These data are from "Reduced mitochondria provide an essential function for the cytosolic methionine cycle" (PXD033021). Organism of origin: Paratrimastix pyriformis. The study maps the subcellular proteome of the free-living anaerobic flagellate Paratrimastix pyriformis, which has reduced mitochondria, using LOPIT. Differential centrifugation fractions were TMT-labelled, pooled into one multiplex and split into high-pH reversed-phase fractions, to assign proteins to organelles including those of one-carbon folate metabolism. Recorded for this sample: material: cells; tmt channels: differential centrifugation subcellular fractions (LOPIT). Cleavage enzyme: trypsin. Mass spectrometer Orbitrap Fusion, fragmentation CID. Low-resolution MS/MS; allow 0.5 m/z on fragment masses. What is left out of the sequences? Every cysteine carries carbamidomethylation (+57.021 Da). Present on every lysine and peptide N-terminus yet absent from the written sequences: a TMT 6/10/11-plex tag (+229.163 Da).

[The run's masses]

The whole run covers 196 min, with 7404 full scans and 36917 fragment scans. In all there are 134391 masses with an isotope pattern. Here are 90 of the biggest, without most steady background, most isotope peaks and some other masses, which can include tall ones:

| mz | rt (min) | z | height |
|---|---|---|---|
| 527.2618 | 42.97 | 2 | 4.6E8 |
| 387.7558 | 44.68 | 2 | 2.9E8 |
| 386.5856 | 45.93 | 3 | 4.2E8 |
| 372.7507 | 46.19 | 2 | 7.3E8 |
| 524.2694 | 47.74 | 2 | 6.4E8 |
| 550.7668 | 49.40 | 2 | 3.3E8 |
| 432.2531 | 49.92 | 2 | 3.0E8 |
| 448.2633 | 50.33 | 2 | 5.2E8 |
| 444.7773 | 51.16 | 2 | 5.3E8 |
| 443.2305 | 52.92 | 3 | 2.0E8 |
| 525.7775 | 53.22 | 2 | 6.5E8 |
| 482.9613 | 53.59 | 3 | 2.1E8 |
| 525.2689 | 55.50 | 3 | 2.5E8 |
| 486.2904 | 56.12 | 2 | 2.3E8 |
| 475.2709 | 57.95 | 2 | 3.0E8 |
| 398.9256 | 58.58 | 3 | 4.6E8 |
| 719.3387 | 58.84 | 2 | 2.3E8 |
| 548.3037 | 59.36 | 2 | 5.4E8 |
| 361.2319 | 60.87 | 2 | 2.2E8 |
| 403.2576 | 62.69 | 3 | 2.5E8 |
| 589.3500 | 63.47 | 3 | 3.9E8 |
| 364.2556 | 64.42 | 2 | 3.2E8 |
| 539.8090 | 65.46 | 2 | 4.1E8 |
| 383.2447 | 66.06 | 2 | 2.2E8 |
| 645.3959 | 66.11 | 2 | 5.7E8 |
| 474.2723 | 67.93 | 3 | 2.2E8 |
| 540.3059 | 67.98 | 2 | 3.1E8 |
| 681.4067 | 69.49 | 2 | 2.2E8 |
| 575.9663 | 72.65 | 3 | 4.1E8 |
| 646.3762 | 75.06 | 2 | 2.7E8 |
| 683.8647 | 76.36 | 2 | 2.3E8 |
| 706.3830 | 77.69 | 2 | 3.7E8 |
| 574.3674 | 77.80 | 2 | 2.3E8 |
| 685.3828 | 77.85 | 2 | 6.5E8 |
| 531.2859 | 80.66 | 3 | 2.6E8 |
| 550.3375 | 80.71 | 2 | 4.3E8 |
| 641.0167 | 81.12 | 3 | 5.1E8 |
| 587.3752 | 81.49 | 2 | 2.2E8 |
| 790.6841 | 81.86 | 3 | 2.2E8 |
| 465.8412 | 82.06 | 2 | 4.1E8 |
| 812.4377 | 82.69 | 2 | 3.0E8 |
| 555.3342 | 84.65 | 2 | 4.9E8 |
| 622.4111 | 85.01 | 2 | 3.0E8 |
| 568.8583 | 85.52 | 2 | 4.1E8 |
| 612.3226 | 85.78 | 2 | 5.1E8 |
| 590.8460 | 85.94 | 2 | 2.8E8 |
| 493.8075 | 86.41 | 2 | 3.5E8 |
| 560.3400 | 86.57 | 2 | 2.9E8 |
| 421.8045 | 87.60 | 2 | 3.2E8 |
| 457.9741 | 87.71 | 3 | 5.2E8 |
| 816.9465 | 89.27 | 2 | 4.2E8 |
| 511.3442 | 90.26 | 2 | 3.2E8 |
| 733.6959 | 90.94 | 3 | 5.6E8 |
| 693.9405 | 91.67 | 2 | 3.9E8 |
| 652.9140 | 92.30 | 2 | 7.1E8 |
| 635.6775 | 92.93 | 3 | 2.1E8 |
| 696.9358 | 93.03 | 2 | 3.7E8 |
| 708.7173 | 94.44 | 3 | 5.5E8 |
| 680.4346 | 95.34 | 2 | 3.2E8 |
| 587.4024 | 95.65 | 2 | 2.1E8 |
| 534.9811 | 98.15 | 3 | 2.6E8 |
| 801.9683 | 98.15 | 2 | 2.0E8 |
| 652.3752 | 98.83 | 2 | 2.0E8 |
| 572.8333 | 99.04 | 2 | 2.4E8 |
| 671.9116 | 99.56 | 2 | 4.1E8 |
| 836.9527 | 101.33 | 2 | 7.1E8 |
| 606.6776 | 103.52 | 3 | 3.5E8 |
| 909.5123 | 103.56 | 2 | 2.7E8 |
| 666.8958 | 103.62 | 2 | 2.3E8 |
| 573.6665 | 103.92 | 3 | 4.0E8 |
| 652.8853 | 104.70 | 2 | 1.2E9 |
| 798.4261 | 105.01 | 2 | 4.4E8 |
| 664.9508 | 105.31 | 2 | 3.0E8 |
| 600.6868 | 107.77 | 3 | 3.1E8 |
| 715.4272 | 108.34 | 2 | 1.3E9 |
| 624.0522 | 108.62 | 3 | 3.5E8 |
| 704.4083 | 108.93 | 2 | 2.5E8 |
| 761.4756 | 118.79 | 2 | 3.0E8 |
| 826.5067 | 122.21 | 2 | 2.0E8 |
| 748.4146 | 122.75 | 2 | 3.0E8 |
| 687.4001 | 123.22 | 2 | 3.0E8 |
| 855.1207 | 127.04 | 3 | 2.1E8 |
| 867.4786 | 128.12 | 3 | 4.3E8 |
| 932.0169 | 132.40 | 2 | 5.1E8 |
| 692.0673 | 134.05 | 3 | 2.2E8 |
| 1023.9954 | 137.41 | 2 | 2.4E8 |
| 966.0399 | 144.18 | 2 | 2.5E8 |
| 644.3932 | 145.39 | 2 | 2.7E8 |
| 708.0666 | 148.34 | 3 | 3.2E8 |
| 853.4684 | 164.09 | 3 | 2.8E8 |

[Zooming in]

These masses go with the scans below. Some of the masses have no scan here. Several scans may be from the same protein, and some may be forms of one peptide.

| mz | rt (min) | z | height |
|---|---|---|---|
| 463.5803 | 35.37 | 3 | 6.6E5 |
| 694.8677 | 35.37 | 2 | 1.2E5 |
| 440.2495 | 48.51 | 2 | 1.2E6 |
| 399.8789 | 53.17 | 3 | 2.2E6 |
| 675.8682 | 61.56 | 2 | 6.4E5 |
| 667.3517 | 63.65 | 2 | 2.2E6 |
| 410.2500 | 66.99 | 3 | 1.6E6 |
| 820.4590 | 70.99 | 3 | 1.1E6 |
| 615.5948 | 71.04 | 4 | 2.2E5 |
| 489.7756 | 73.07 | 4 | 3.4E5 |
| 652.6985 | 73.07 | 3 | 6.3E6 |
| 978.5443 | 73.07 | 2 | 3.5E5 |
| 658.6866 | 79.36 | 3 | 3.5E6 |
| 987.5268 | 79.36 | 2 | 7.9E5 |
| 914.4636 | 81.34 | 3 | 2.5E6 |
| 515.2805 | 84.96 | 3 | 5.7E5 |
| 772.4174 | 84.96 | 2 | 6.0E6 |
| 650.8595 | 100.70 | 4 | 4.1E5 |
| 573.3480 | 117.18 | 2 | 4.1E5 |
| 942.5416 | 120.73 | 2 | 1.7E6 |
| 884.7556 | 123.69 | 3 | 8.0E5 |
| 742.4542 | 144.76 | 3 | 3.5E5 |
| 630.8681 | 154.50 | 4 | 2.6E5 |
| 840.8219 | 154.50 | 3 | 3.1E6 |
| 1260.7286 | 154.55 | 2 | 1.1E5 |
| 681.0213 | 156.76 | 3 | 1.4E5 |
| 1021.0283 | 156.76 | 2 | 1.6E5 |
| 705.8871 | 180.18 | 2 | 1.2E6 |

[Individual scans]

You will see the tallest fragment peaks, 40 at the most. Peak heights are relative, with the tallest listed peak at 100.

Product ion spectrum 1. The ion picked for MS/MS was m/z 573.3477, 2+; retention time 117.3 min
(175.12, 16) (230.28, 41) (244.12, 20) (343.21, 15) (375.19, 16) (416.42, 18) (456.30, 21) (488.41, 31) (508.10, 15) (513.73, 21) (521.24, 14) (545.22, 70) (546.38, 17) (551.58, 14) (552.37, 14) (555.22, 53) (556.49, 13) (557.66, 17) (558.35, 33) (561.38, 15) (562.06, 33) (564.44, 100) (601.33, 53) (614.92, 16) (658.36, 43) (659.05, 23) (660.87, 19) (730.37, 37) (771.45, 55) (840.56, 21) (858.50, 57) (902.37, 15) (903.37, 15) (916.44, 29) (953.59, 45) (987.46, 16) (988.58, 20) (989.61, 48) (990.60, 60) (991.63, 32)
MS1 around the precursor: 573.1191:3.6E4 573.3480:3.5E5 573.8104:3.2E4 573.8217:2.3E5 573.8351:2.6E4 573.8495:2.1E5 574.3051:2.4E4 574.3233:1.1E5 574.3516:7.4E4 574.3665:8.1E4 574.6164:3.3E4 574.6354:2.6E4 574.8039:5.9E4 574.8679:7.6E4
Fragment assignments: 564.44 is parent-H2O++; 545.22 is b2; 858.50 is b5; 771.45 is b4; 601.33 is y5; 953.59 is b6-H2O; 658.36 is b3; 730.37 is y6; 488.41 is y4; 840.56 is b5-H2O; 416.42 is b1; 546.38 is b2 iso1; 175.12 is y1; 375.19 is y3
Ranked matches:
  WEIISIR: 99%
From: Ankyrin repeat protein (PAPYR_10248, A0ABQ8U6B9)

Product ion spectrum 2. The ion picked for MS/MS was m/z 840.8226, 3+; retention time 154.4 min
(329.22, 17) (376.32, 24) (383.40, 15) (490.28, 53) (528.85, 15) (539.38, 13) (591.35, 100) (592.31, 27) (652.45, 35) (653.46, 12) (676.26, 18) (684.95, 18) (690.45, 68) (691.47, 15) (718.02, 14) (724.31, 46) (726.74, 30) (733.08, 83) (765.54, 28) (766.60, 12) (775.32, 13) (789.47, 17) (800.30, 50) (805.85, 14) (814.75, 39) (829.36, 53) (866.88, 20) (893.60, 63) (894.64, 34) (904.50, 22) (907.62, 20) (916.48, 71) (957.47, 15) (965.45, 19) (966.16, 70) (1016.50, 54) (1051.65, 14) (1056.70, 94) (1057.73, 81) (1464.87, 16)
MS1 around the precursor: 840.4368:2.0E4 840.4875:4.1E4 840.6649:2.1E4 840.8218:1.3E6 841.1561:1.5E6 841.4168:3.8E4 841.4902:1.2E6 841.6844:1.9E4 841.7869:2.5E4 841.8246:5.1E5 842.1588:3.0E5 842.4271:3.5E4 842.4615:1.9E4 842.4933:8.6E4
Fragment assignments: 591.35 is y3; 1056.70 is b7; 733.08 is y11++; 916.48 is b14++; 690.45 is y4; 893.60 is b6; 1016.50 is b16++; 490.28 is y2; 814.75 is y12++; 652.45 is b4; 894.64 is b6 iso1; 765.54 is b5; 592.31 is y3 iso1; 376.32 is y1; 904.50 is y6; 866.88 is b13++; 965.45 is b15++; 789.47 is y5; 329.22 is b1; 1464.87 is y11; 691.47 is y4 iso1; 383.40 is b5++; 528.85 is b7++; 1051.65 is y7; 539.38 is b3; 766.60 is b5 iso1; 653.46 is b4 iso1
Ranked matches:
  VPLLLQYPNTTFDVVTNK: 99%
From: Ankyrin repeat protein (PAPYR_1403, A0ABQ8UXB8)

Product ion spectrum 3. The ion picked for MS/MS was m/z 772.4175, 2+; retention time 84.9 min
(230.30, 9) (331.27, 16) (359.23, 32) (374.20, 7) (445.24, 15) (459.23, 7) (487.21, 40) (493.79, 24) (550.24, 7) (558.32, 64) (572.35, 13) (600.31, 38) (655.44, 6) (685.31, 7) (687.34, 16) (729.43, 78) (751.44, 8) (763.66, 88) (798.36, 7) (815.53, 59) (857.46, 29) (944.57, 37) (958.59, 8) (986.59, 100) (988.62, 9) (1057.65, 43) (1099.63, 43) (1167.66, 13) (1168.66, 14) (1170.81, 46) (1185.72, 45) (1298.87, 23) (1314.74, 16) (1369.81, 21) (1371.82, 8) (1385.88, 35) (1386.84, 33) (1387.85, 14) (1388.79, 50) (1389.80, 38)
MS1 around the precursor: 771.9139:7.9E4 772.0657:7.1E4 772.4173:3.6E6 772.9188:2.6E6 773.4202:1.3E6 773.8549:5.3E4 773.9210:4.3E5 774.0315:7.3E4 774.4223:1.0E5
Fragment assignments: 986.59 is b6; 763.66 is parent-H2O++; 729.43 is b4; 558.32 is y5; 815.53 is y7; 1170.81 is b8; 1185.72 is y10; 1057.65 is y9; 1099.63 is b7; 487.21 is b2; 600.31 is b3; 944.57 is y8; 359.23 is b1; 857.46 is b5; 1298.87 is b9; 1369.81 is b10; 331.27 is a1; 687.34 is y6; 445.24 is y4; 1168.66 is y10-NH3; 1167.66 is y10-H2O; 572.35 is a3; 958.59 is a6; 798.36 is y7-NH3; 459.23 is a2; 374.20 is y3
Ranked matches:
  EQLEQELAQAR: 99%
From: E3 ubiquitin-protein ligase HECTD1 (PAPYR_9172, A0ABQ8UEP8)

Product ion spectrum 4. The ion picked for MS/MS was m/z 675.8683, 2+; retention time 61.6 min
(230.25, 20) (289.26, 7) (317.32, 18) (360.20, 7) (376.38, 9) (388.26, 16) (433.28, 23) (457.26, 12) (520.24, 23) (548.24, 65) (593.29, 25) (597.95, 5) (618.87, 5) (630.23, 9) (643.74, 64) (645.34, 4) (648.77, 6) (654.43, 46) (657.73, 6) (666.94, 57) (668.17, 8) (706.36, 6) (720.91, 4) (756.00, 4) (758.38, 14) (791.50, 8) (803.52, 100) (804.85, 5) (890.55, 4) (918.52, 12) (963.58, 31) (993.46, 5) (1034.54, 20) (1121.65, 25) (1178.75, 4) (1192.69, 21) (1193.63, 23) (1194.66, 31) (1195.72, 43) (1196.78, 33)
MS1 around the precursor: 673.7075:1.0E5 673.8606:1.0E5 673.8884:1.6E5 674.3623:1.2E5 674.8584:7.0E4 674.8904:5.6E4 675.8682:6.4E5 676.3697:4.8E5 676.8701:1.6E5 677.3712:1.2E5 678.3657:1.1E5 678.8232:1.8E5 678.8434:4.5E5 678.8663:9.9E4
Fragment assignments: 803.52 is y5; 548.24 is b3; 666.94 is parent-H2O++; 963.58 is y6; 593.29 is y3; 433.28 is y2; 520.24 is a3; 1034.54 is y7; 317.32 is b1; 388.26 is b2; 758.38 is b5; 918.52 is b6; 376.38 is y1; 289.26 is a1; 360.20 is a2; 706.36 is y4; 890.55 is a6; 645.34 is b4
Ranked matches:
  SACPLCGK: 99%
From: Ankyrin repeat protein (PAPYR_1403, A0ABQ8UXB8)

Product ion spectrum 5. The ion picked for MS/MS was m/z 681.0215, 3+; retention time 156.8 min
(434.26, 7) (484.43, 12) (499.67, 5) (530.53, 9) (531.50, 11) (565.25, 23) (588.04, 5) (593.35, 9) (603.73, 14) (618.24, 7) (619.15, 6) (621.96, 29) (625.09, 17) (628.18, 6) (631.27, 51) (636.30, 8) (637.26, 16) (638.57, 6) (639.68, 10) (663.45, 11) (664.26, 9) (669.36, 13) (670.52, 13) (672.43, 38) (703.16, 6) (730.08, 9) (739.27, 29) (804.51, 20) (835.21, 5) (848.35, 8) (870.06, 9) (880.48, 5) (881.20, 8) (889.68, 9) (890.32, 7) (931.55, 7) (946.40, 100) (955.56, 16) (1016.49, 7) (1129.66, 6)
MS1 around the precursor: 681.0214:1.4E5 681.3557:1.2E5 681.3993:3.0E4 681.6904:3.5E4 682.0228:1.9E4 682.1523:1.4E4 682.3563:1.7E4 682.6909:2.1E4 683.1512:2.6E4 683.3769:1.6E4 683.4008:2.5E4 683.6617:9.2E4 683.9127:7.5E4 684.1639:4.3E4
Fragment assignments: 946.40 is b16-H2O++ or y9-NH3; 739.27 is b12++; 565.25 is y5; 804.51 is b13++; 603.73 is b9++; 639.68 is b10++; 889.68 is b15-H2O++; 730.08 is b12-H2O++; 636.30 is y6; 434.26 is y4; 931.55 is b7; 835.21 is y8
Ranked matches:
  LTSDLATFQAQAMSTIN: 90%
From: E3 ubiquitin-protein ligase HECTD1 (PAPYR_9172, A0ABQ8UEP8)

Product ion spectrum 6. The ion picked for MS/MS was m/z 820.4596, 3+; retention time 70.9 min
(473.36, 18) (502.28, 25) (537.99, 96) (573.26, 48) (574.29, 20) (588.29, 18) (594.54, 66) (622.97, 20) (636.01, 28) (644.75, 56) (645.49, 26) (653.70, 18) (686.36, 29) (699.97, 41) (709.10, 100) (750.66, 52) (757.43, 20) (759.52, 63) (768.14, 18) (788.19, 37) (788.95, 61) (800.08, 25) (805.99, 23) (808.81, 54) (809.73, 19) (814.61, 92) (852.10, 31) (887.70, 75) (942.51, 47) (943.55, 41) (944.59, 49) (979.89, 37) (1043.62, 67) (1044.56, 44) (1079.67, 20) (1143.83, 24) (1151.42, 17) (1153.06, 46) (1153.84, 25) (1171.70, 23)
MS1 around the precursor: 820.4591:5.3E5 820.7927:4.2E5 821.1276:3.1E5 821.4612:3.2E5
Fragment assignments: 709.10 is b8++; 537.99 is b5++; 887.70 is b12++; 1043.62 is b15++ or y10; 594.54 is b6++; 759.52 is b9++; 573.26 is y5; 942.51 is y9; 979.89 is b14++; 852.10 is b11++; 686.36 is y6; 502.28 is y4; 1171.70 is y11; 574.29 is y5 iso1; 757.43 is y7; 473.36 is b4++
Ranked matches:
  QKTEELTQTQGALAQAQR: 99%
From: E3 ubiquitin-protein ligase HECTD1 (PAPYR_9172, A0ABQ8UEP8)

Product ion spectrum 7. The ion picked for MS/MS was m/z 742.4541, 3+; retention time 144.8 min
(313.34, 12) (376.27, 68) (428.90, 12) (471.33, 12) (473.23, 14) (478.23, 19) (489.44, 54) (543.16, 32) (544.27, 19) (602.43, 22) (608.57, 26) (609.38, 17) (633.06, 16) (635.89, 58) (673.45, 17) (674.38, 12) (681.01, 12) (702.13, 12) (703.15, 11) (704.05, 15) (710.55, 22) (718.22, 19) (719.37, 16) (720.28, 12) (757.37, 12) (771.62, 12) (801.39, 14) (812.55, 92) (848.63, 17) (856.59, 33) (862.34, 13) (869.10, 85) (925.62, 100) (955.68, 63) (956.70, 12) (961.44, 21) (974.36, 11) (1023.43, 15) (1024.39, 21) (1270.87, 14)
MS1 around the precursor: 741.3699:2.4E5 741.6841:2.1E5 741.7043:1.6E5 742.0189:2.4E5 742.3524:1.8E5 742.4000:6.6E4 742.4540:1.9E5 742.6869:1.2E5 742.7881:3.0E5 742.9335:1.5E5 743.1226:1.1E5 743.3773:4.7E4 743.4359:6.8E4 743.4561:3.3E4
Fragment assignments: 925.62 is b16++; 812.55 is b14++; 869.10 is b15++; 376.27 is y1; 955.68 is b8; 635.89 is y9++; 489.44 is y2; 856.59 is b7; 602.43 is y3; 961.44 is y6; 478.23 is b8++; 673.45 is y4; 633.06 is b11++; 704.05 is b12-H2O++; 1270.87 is y9; 801.39 is y5; 428.90 is b7++; 471.33 is y2-H2O; 757.37 is b6; 956.70 is b8 iso1
Ranked matches:
  QTVAAGVVPVLCQALLK: 99%
From: Ankyrin repeat protein (PAPYR_10248, A0ABQ8U6B9)

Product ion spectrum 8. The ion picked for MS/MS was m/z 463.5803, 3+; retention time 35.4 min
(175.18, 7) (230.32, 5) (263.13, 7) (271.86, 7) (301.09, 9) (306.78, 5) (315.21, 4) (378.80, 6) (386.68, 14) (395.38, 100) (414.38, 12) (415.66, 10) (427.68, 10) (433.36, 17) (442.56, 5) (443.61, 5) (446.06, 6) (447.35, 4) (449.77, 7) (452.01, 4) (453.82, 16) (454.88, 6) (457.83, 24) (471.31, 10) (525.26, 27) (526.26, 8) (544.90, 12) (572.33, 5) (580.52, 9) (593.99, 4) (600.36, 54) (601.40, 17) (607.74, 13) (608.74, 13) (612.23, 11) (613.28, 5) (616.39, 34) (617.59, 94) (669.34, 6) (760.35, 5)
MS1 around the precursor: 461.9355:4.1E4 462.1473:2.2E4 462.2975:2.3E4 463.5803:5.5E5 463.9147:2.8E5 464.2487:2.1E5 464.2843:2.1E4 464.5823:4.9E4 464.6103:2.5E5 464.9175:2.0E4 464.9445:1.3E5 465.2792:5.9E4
Fragment assignments: 395.38 is y6++; 600.36 is b4; 525.26 is y4-NH3; 457.83 is parent-H2O+++; 601.40 is b4 iso1; 607.74 is b9++; 414.38 is b2; 544.90 is y9++; 471.31 is b3; 526.26 is y4-NH3 iso1; 271.86 is y4++; 175.18 is y1; 760.35 is b5; 572.33 is a4; 315.21 is y5++
Ranked matches:
  ALGECSPNRR: 95%
From: Pre-rRNA-processing protein TSR1 (PAPYR_7241, A0ABQ8UDH2)

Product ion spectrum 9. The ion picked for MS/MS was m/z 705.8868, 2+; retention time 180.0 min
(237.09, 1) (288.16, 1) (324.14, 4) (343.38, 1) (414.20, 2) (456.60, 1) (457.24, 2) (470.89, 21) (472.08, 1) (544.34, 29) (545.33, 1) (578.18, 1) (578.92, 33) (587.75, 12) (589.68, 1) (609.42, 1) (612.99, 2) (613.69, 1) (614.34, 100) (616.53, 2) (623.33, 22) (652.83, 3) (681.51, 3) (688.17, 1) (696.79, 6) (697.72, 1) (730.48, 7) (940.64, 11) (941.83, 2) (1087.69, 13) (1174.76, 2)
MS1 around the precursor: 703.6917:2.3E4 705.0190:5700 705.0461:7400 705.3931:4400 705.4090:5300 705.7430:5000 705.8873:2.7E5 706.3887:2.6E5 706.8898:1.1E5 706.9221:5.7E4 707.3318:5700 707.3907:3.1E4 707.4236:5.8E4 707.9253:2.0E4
Fragment assignments: 1087.69 is b7; 940.64 is b6; 730.48 is b4; 696.79 is parent-H2O++; 324.14 is y3; 681.51 is y6; 1174.76 is b8; 941.83 is b6 iso1
Ranked matches:
  LLCNPIFSAF: 99%
From: Pre-rRNA-processing protein TSR1 (PAPYR_7241, A0ABQ8UDH2)

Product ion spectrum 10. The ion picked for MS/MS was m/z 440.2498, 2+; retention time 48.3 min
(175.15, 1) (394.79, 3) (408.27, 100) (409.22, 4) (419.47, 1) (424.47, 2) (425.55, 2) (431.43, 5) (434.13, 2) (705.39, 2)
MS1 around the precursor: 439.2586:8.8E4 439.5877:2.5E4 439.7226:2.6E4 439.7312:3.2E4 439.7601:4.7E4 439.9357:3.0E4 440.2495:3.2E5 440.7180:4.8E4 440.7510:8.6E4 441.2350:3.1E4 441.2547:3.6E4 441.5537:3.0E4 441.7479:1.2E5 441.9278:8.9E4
Fragment assignments: none made
Ranked matches: no confident match

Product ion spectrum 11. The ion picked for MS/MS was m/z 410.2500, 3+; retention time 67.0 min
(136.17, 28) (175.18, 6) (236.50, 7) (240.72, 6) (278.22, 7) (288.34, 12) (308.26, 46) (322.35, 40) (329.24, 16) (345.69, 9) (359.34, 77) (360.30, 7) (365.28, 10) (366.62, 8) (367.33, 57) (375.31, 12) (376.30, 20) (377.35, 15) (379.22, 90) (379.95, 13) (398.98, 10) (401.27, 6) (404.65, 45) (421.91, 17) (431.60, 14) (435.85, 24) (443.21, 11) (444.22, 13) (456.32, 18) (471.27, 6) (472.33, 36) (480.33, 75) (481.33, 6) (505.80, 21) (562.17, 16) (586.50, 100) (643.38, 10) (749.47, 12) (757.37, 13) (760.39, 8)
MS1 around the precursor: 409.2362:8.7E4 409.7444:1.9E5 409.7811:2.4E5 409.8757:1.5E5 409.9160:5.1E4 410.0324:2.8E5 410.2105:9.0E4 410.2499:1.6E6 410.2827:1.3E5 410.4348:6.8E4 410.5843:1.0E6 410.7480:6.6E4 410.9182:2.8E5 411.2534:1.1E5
Fragment assignments: 379.22 is y6++ or b4++; 359.34 is y3; 404.65 is parent-H2O+++; 472.33 is y4 or b2; 435.85 is b5++; 444.22 is a2; 757.37 is b4 or y6; 288.34 is y2; 360.30 is y3 iso1; 471.27 is b6++; 175.18 is y1
Ranked matches:
  QNRELAIR: 20%
  LLDDALALR: 15%
  anything else: 65%
More than one sequence is compatible with the scan.
From: Nitric oxide reductase (PAPYR_1392, A0ABQ8USU3), if the peptide is right

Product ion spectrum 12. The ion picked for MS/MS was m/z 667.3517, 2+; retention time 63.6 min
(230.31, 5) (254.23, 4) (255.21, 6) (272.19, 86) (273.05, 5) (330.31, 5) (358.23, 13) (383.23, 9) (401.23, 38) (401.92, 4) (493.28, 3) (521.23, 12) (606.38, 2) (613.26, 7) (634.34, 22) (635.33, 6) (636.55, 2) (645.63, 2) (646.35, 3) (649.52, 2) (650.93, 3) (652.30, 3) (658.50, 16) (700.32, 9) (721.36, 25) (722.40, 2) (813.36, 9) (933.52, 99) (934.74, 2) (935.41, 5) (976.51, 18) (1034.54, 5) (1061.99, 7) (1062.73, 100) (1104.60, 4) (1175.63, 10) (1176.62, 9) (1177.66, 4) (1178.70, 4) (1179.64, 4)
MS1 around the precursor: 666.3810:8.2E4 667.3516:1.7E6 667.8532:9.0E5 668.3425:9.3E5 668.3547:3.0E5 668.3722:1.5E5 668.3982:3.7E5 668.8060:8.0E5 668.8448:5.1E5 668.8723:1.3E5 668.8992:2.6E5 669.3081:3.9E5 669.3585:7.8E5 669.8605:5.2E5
Fragment assignments: 1062.73 is b7; 933.52 is b6; 272.19 is y2; 401.23 is y3; 721.36 is b4; 634.34 is b3; 976.51 is y8; 658.50 is parent-H2O++; 358.23 is b1; 521.23 is b2; 383.23 is y3-H2O; 700.32 is y6; 813.36 is y7; 613.26 is y5; 635.33 is b3 iso1; 255.21 is y2-NH3; 1034.54 is a7; 330.31 is a1; 254.23 is y2-H2O; 493.28 is a2; 606.38 is a3; 722.40 is b4 iso1
Ranked matches:
  QYLSPDEPR: 99%
From: Phosphatidylinositol-glycan biosynthesis class X protein (PAPYR_8301, A0ABQ8UB01)

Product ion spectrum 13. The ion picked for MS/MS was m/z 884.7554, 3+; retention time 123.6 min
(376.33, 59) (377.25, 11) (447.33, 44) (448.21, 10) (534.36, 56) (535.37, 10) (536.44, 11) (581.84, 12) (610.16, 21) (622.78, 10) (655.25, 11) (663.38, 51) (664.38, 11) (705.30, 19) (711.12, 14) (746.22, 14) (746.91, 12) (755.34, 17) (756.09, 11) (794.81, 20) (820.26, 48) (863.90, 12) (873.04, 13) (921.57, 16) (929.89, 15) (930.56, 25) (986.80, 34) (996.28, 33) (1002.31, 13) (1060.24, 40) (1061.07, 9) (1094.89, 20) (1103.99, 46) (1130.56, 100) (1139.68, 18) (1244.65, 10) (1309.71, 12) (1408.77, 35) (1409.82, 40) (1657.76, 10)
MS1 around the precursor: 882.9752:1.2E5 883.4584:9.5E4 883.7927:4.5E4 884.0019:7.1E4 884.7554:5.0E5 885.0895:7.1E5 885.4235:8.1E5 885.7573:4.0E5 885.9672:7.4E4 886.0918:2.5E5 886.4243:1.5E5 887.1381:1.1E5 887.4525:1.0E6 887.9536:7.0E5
Fragment assignments: 376.33 is y1; 534.36 is y3; 663.38 is y4; 820.26 is b12-H2O++; 447.33 is y2; 1060.24 is b16++; 1408.77 is b10; 986.80 is b15-H2O++; 996.28 is y7; 705.30 is b10++; 755.34 is b11++; 929.89 is b14++; 746.22 is y11++ or b11-H2O++; 1002.31 is b7; 1309.71 is b9; 581.84 is b8++; 664.38 is y4 iso1; 377.25 is y1 iso1; 655.25 is b9++; 622.78 is y9++; 535.37 is y3 iso1; 448.21 is y2 iso1; 1244.65 is y9
Ranked matches:
  VEMGNNQCFVTFDSMESAK: 99%
From: Nitric oxide reductase (PAPYR_1392, A0ABQ8USU3)

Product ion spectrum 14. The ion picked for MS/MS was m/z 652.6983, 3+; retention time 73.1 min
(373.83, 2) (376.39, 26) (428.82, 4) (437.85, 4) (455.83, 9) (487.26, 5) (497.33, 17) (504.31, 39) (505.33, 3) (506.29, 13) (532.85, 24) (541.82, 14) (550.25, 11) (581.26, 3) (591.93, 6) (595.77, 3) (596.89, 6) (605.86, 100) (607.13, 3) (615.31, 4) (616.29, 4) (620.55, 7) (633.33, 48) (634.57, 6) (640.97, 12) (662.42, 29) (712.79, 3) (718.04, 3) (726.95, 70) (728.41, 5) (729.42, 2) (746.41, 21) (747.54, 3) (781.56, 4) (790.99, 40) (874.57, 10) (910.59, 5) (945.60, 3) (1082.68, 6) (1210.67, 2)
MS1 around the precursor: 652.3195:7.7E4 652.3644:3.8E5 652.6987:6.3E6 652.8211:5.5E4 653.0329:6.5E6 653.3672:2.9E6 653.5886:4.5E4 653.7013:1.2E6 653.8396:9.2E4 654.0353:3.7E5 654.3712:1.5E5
Fragment assignments: 605.86 is b9++; 726.95 is b11++; 633.33 is y3; 790.99 is b12++; 504.31 is y2; 662.42 is b10++; 376.39 is y1; 532.85 is b8-H2O++; 746.41 is y4; 497.33 is b7-H2O++; 541.82 is b8++; 506.29 is b7++; 874.57 is y5; 455.83 is b6++; 596.89 is b9-H2O++; 1082.68 is b8; 910.59 is b6; 728.41 is y4-H2O; 437.85 is y5++; 781.56 is b5; 505.33 is y2 iso1; 718.04 is b11-H2O++; 747.54 is y4 iso1; 945.60 is y6; 581.26 is b3; 373.83 is y4++; 1210.67 is b9
Ranked matches:
  THLAEETAQLEQK: 99%
From: Ankyrin repeat protein (PAPYR_1403, A0ABQ8UXB8)

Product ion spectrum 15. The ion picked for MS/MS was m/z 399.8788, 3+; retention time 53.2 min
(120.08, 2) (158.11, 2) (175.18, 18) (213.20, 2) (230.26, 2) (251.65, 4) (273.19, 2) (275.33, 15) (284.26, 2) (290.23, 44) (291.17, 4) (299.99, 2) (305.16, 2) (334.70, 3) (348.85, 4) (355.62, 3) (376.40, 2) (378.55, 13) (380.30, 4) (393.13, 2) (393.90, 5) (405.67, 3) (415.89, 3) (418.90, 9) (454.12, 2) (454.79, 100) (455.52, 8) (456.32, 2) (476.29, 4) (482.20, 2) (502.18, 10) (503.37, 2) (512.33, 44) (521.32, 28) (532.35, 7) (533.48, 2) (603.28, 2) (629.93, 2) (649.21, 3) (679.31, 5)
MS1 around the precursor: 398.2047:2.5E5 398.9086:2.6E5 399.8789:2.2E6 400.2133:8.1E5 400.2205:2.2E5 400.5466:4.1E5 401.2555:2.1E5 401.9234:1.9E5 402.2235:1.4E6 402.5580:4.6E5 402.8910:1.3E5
Fragment assignments: 454.79 is b5++; 512.33 is b6++; 290.23 is y2; 521.32 is a2; 175.18 is y1; 275.33 is b2++; 502.18 is y4; 532.35 is b2-NH3; 348.85 is b3++; 251.65 is y4++; 649.21 is y5; 120.08 is immonium F; 503.37 is y4 iso1; 273.19 is y2-NH3; 533.48 is b2-NH3 iso1
Ranked matches:
  YRFPDDR: 95%
From: E3 ubiquitin-protein ligase HECTD1 (PAPYR_9172, A0ABQ8UEP8)

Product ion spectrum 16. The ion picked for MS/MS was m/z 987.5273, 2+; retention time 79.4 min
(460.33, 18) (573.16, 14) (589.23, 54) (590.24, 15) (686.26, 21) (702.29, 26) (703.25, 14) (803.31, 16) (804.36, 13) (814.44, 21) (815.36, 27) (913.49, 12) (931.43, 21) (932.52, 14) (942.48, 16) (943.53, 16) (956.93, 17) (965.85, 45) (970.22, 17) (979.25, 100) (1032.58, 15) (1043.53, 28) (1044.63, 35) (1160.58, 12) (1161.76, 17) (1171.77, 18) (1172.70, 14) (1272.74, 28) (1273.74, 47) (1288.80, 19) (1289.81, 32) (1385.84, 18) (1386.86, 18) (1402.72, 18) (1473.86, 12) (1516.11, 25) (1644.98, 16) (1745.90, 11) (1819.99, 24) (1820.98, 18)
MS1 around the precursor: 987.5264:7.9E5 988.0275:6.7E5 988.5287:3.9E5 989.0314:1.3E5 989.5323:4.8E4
Against scan 6, the neutral mass is about 485.32 Da lighter. Recurring here: scan 6's y5, y6, y9 and y11.
Fragment assignments: 589.23 is b3; 1043.53 is y10; 1272.74 is y12; 702.29 is b4; 931.43 is b6; 814.44 is y8; 686.26 is y6; 1288.80 is b10; 460.33 is b2; 1386.86 is y13 iso1; 1171.77 is y11; 1385.84 is y13; 942.48 is y9; 803.31 is b5; 590.24 is b3 iso1; 1032.58 is b7; 573.16 is y5; 1172.70 is y11 iso1; 703.25 is b4 iso1; 932.52 is b6 iso1; 913.49 is b6-H2O; 1160.58 is b8
Ranked matches:
  TEELTQTQGALAQAQR: 99%
From: E3 ubiquitin-protein ligase HECTD1 (PAPYR_9172, A0ABQ8UEP8)

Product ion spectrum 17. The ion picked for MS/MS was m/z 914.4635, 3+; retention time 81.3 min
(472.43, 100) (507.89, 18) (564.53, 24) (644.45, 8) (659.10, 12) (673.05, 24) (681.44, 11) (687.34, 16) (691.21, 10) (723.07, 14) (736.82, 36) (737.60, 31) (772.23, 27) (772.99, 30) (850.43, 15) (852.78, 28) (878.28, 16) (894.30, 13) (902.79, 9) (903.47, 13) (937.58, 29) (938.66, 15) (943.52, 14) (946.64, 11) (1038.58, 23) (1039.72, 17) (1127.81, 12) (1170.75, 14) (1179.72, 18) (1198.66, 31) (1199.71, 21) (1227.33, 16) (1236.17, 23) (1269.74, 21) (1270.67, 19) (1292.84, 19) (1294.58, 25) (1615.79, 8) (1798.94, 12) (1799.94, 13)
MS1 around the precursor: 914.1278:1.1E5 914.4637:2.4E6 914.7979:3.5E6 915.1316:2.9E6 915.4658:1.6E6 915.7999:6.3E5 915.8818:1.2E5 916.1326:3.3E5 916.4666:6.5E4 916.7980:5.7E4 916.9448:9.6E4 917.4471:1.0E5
Fragment assignments: 472.43 is y4; 736.82 is b10++; 1198.66 is y10; 937.58 is y8; 852.78 is b12++; 673.05 is b9++; 564.53 is b7++; 1038.58 is y9; 1269.74 is y11; 1199.71 is y10 iso1; 1270.67 is y11 iso1; 507.89 is b6++; 1039.72 is y9 iso1; 687.34 is y6; 850.43 is y7; 938.66 is y8 iso1; 943.52 is b5; 1799.94 is y16 iso1; 1798.94 is y16; 1127.81 is b7; 946.64 is b14++; 644.45 is b2
Ranked matches:
  GKPSDALGCQACTSYTNSIPR: 99%
From: E3 ubiquitin-protein ligase HECTD1 (PAPYR_9172, A0ABQ8UEP8)

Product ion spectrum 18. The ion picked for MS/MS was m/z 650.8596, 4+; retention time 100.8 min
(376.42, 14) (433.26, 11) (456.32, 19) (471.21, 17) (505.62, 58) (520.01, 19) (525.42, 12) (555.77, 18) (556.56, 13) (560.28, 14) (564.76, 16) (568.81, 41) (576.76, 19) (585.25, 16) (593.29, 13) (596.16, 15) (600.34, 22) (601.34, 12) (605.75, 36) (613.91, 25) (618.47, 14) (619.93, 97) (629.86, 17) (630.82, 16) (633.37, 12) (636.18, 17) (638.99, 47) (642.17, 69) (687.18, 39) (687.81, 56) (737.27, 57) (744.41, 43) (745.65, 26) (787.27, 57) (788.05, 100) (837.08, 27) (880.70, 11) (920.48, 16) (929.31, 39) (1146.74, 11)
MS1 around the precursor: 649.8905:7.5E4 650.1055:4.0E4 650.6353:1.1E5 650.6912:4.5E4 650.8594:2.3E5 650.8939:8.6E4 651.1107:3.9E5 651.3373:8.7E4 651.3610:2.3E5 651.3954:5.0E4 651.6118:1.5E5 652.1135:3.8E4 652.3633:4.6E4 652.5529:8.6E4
Fragment assignments: 619.93 is y16+++; 787.27 is y13++; 737.27 is y12++; 687.81 is y11++; 638.99 is y17+++; 744.41 is b6; 929.31 is y16++; 837.08 is y14++; 600.34 is b4; 471.21 is b3; 560.28 is y4; 525.42 is y13+++; 880.70 is y15++
Ranked matches:
  GLAESGPSVTVNFTRPVVFTHR: 99%
From: E3 ubiquitin-protein ligase HECTD1 (PAPYR_9172, A0ABQ8UEP8)

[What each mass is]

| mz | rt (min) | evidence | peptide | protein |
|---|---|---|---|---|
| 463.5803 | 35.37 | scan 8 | ALGECSPNRR | Pre-rRNA-processing protein TSR1 (A0ABQ8UDH2) |
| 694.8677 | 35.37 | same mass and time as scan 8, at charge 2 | ALGECSPNRR | Pre-rRNA-processing protein TSR1 (A0ABQ8UDH2) |
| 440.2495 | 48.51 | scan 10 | unknown | - |
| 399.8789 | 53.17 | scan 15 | YRFPDDR | E3 ubiquitin-protein ligase HECTD1 (A0ABQ8UEP8) |
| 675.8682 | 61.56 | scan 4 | SACPLCGK | Ankyrin repeat protein (A0ABQ8UXB8) |
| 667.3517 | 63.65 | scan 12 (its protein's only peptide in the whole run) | QYLSPDEPR | Phosphatidylinositol-glycan biosynthesis class X protein (A0ABQ8UB01) (rests on one peptide) |
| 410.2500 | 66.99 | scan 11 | QNRELAIR (only a guess) | Nitric oxide reductase (A0ABQ8USU3), if the peptide is right |
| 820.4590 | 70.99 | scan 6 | QKTEELTQTQGALAQAQR | E3 ubiquitin-protein ligase HECTD1 (A0ABQ8UEP8) |
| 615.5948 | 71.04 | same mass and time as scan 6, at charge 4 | QKTEELTQTQGALAQAQR | E3 ubiquitin-protein ligase HECTD1 (A0ABQ8UEP8) |
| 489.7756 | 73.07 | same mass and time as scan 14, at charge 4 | THLAEETAQLEQK | Ankyrin repeat protein (A0ABQ8UXB8) |
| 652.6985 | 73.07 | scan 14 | THLAEETAQLEQK | Ankyrin repeat protein (A0ABQ8UXB8) |
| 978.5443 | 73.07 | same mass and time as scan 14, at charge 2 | THLAEETAQLEQK | Ankyrin repeat protein (A0ABQ8UXB8) |
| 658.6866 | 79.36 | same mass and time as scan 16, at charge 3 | TEELTQTQGALAQAQR | E3 ubiquitin-protein ligase HECTD1 (A0ABQ8UEP8) |
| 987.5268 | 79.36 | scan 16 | TEELTQTQGALAQAQR | E3 ubiquitin-protein ligase HECTD1 (A0ABQ8UEP8) |
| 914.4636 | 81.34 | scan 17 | GKPSDALGCQACTSYTNSIPR | E3 ubiquitin-protein ligase HECTD1 (A0ABQ8UEP8) |
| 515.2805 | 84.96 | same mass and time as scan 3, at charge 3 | EQLEQELAQAR | E3 ubiquitin-protein ligase HECTD1 (A0ABQ8UEP8) |
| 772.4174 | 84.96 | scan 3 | EQLEQELAQAR | E3 ubiquitin-protein ligase HECTD1 (A0ABQ8UEP8) |
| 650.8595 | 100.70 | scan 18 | GLAESGPSVTVNFTRPVVFTHR | E3 ubiquitin-protein ligase HECTD1 (A0ABQ8UEP8) |
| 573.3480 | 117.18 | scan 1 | WEIISIR | Ankyrin repeat protein (A0ABQ8U6B9) |
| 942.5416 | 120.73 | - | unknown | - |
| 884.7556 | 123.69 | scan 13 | VEMGNNQCFVTFDSMESAK | Nitric oxide reductase (A0ABQ8USU3) |
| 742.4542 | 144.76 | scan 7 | QTVAAGVVPVLCQALLK | Ankyrin repeat protein (A0ABQ8U6B9) |
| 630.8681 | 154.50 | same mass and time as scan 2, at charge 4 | VPLLLQYPNTTFDVVTNK | Ankyrin repeat protein (A0ABQ8UXB8) |
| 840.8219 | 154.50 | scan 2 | VPLLLQYPNTTFDVVTNK | Ankyrin repeat protein (A0ABQ8UXB8) |
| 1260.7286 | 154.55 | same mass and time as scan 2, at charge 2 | VPLLLQYPNTTFDVVTNK | Ankyrin repeat protein (A0ABQ8UXB8) |
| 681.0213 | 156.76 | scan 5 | LTSDLATFQAQAMSTIN | E3 ubiquitin-protein ligase HECTD1 (A0ABQ8UEP8) |
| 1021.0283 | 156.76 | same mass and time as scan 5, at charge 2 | LTSDLATFQAQAMSTIN | E3 ubiquitin-protein ligase HECTD1 (A0ABQ8UEP8) |
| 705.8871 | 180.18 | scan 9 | LLCNPIFSAF | Pre-rRNA-processing protein TSR1 (A0ABQ8UDH2) |

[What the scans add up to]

- Scans 1 and 7: 2 peptides of Ankyrin repeat protein (PAPYR_10248, A0ABQ8U6B9). These scans cover residues 39-45 and 671-687 of its 766 residues.
- Scans 2, 4 and 14: 3 peptides of Ankyrin repeat protein (PAPYR_1403, A0ABQ8UXB8). These scans cover residues 39-51, 228-245 and 818-825 of its 852 residues.
- Scans 3, 5, 6, 15, 16, 17 and 18: 7 peptides of E3 ubiquitin-protein ligase HECTD1 (PAPYR_9172, A0ABQ8UEP8). These scans cover residues 130-146, 200-217, 282-292, 550-556, 568-589 and 633-653 of its 794 residues.
- Scans 8 and 9: 2 peptides of Pre-rRNA-processing protein TSR1 (PAPYR_7241, A0ABQ8UDH2). These scans cover residues 258-267 and 460-469 of its 648 residues.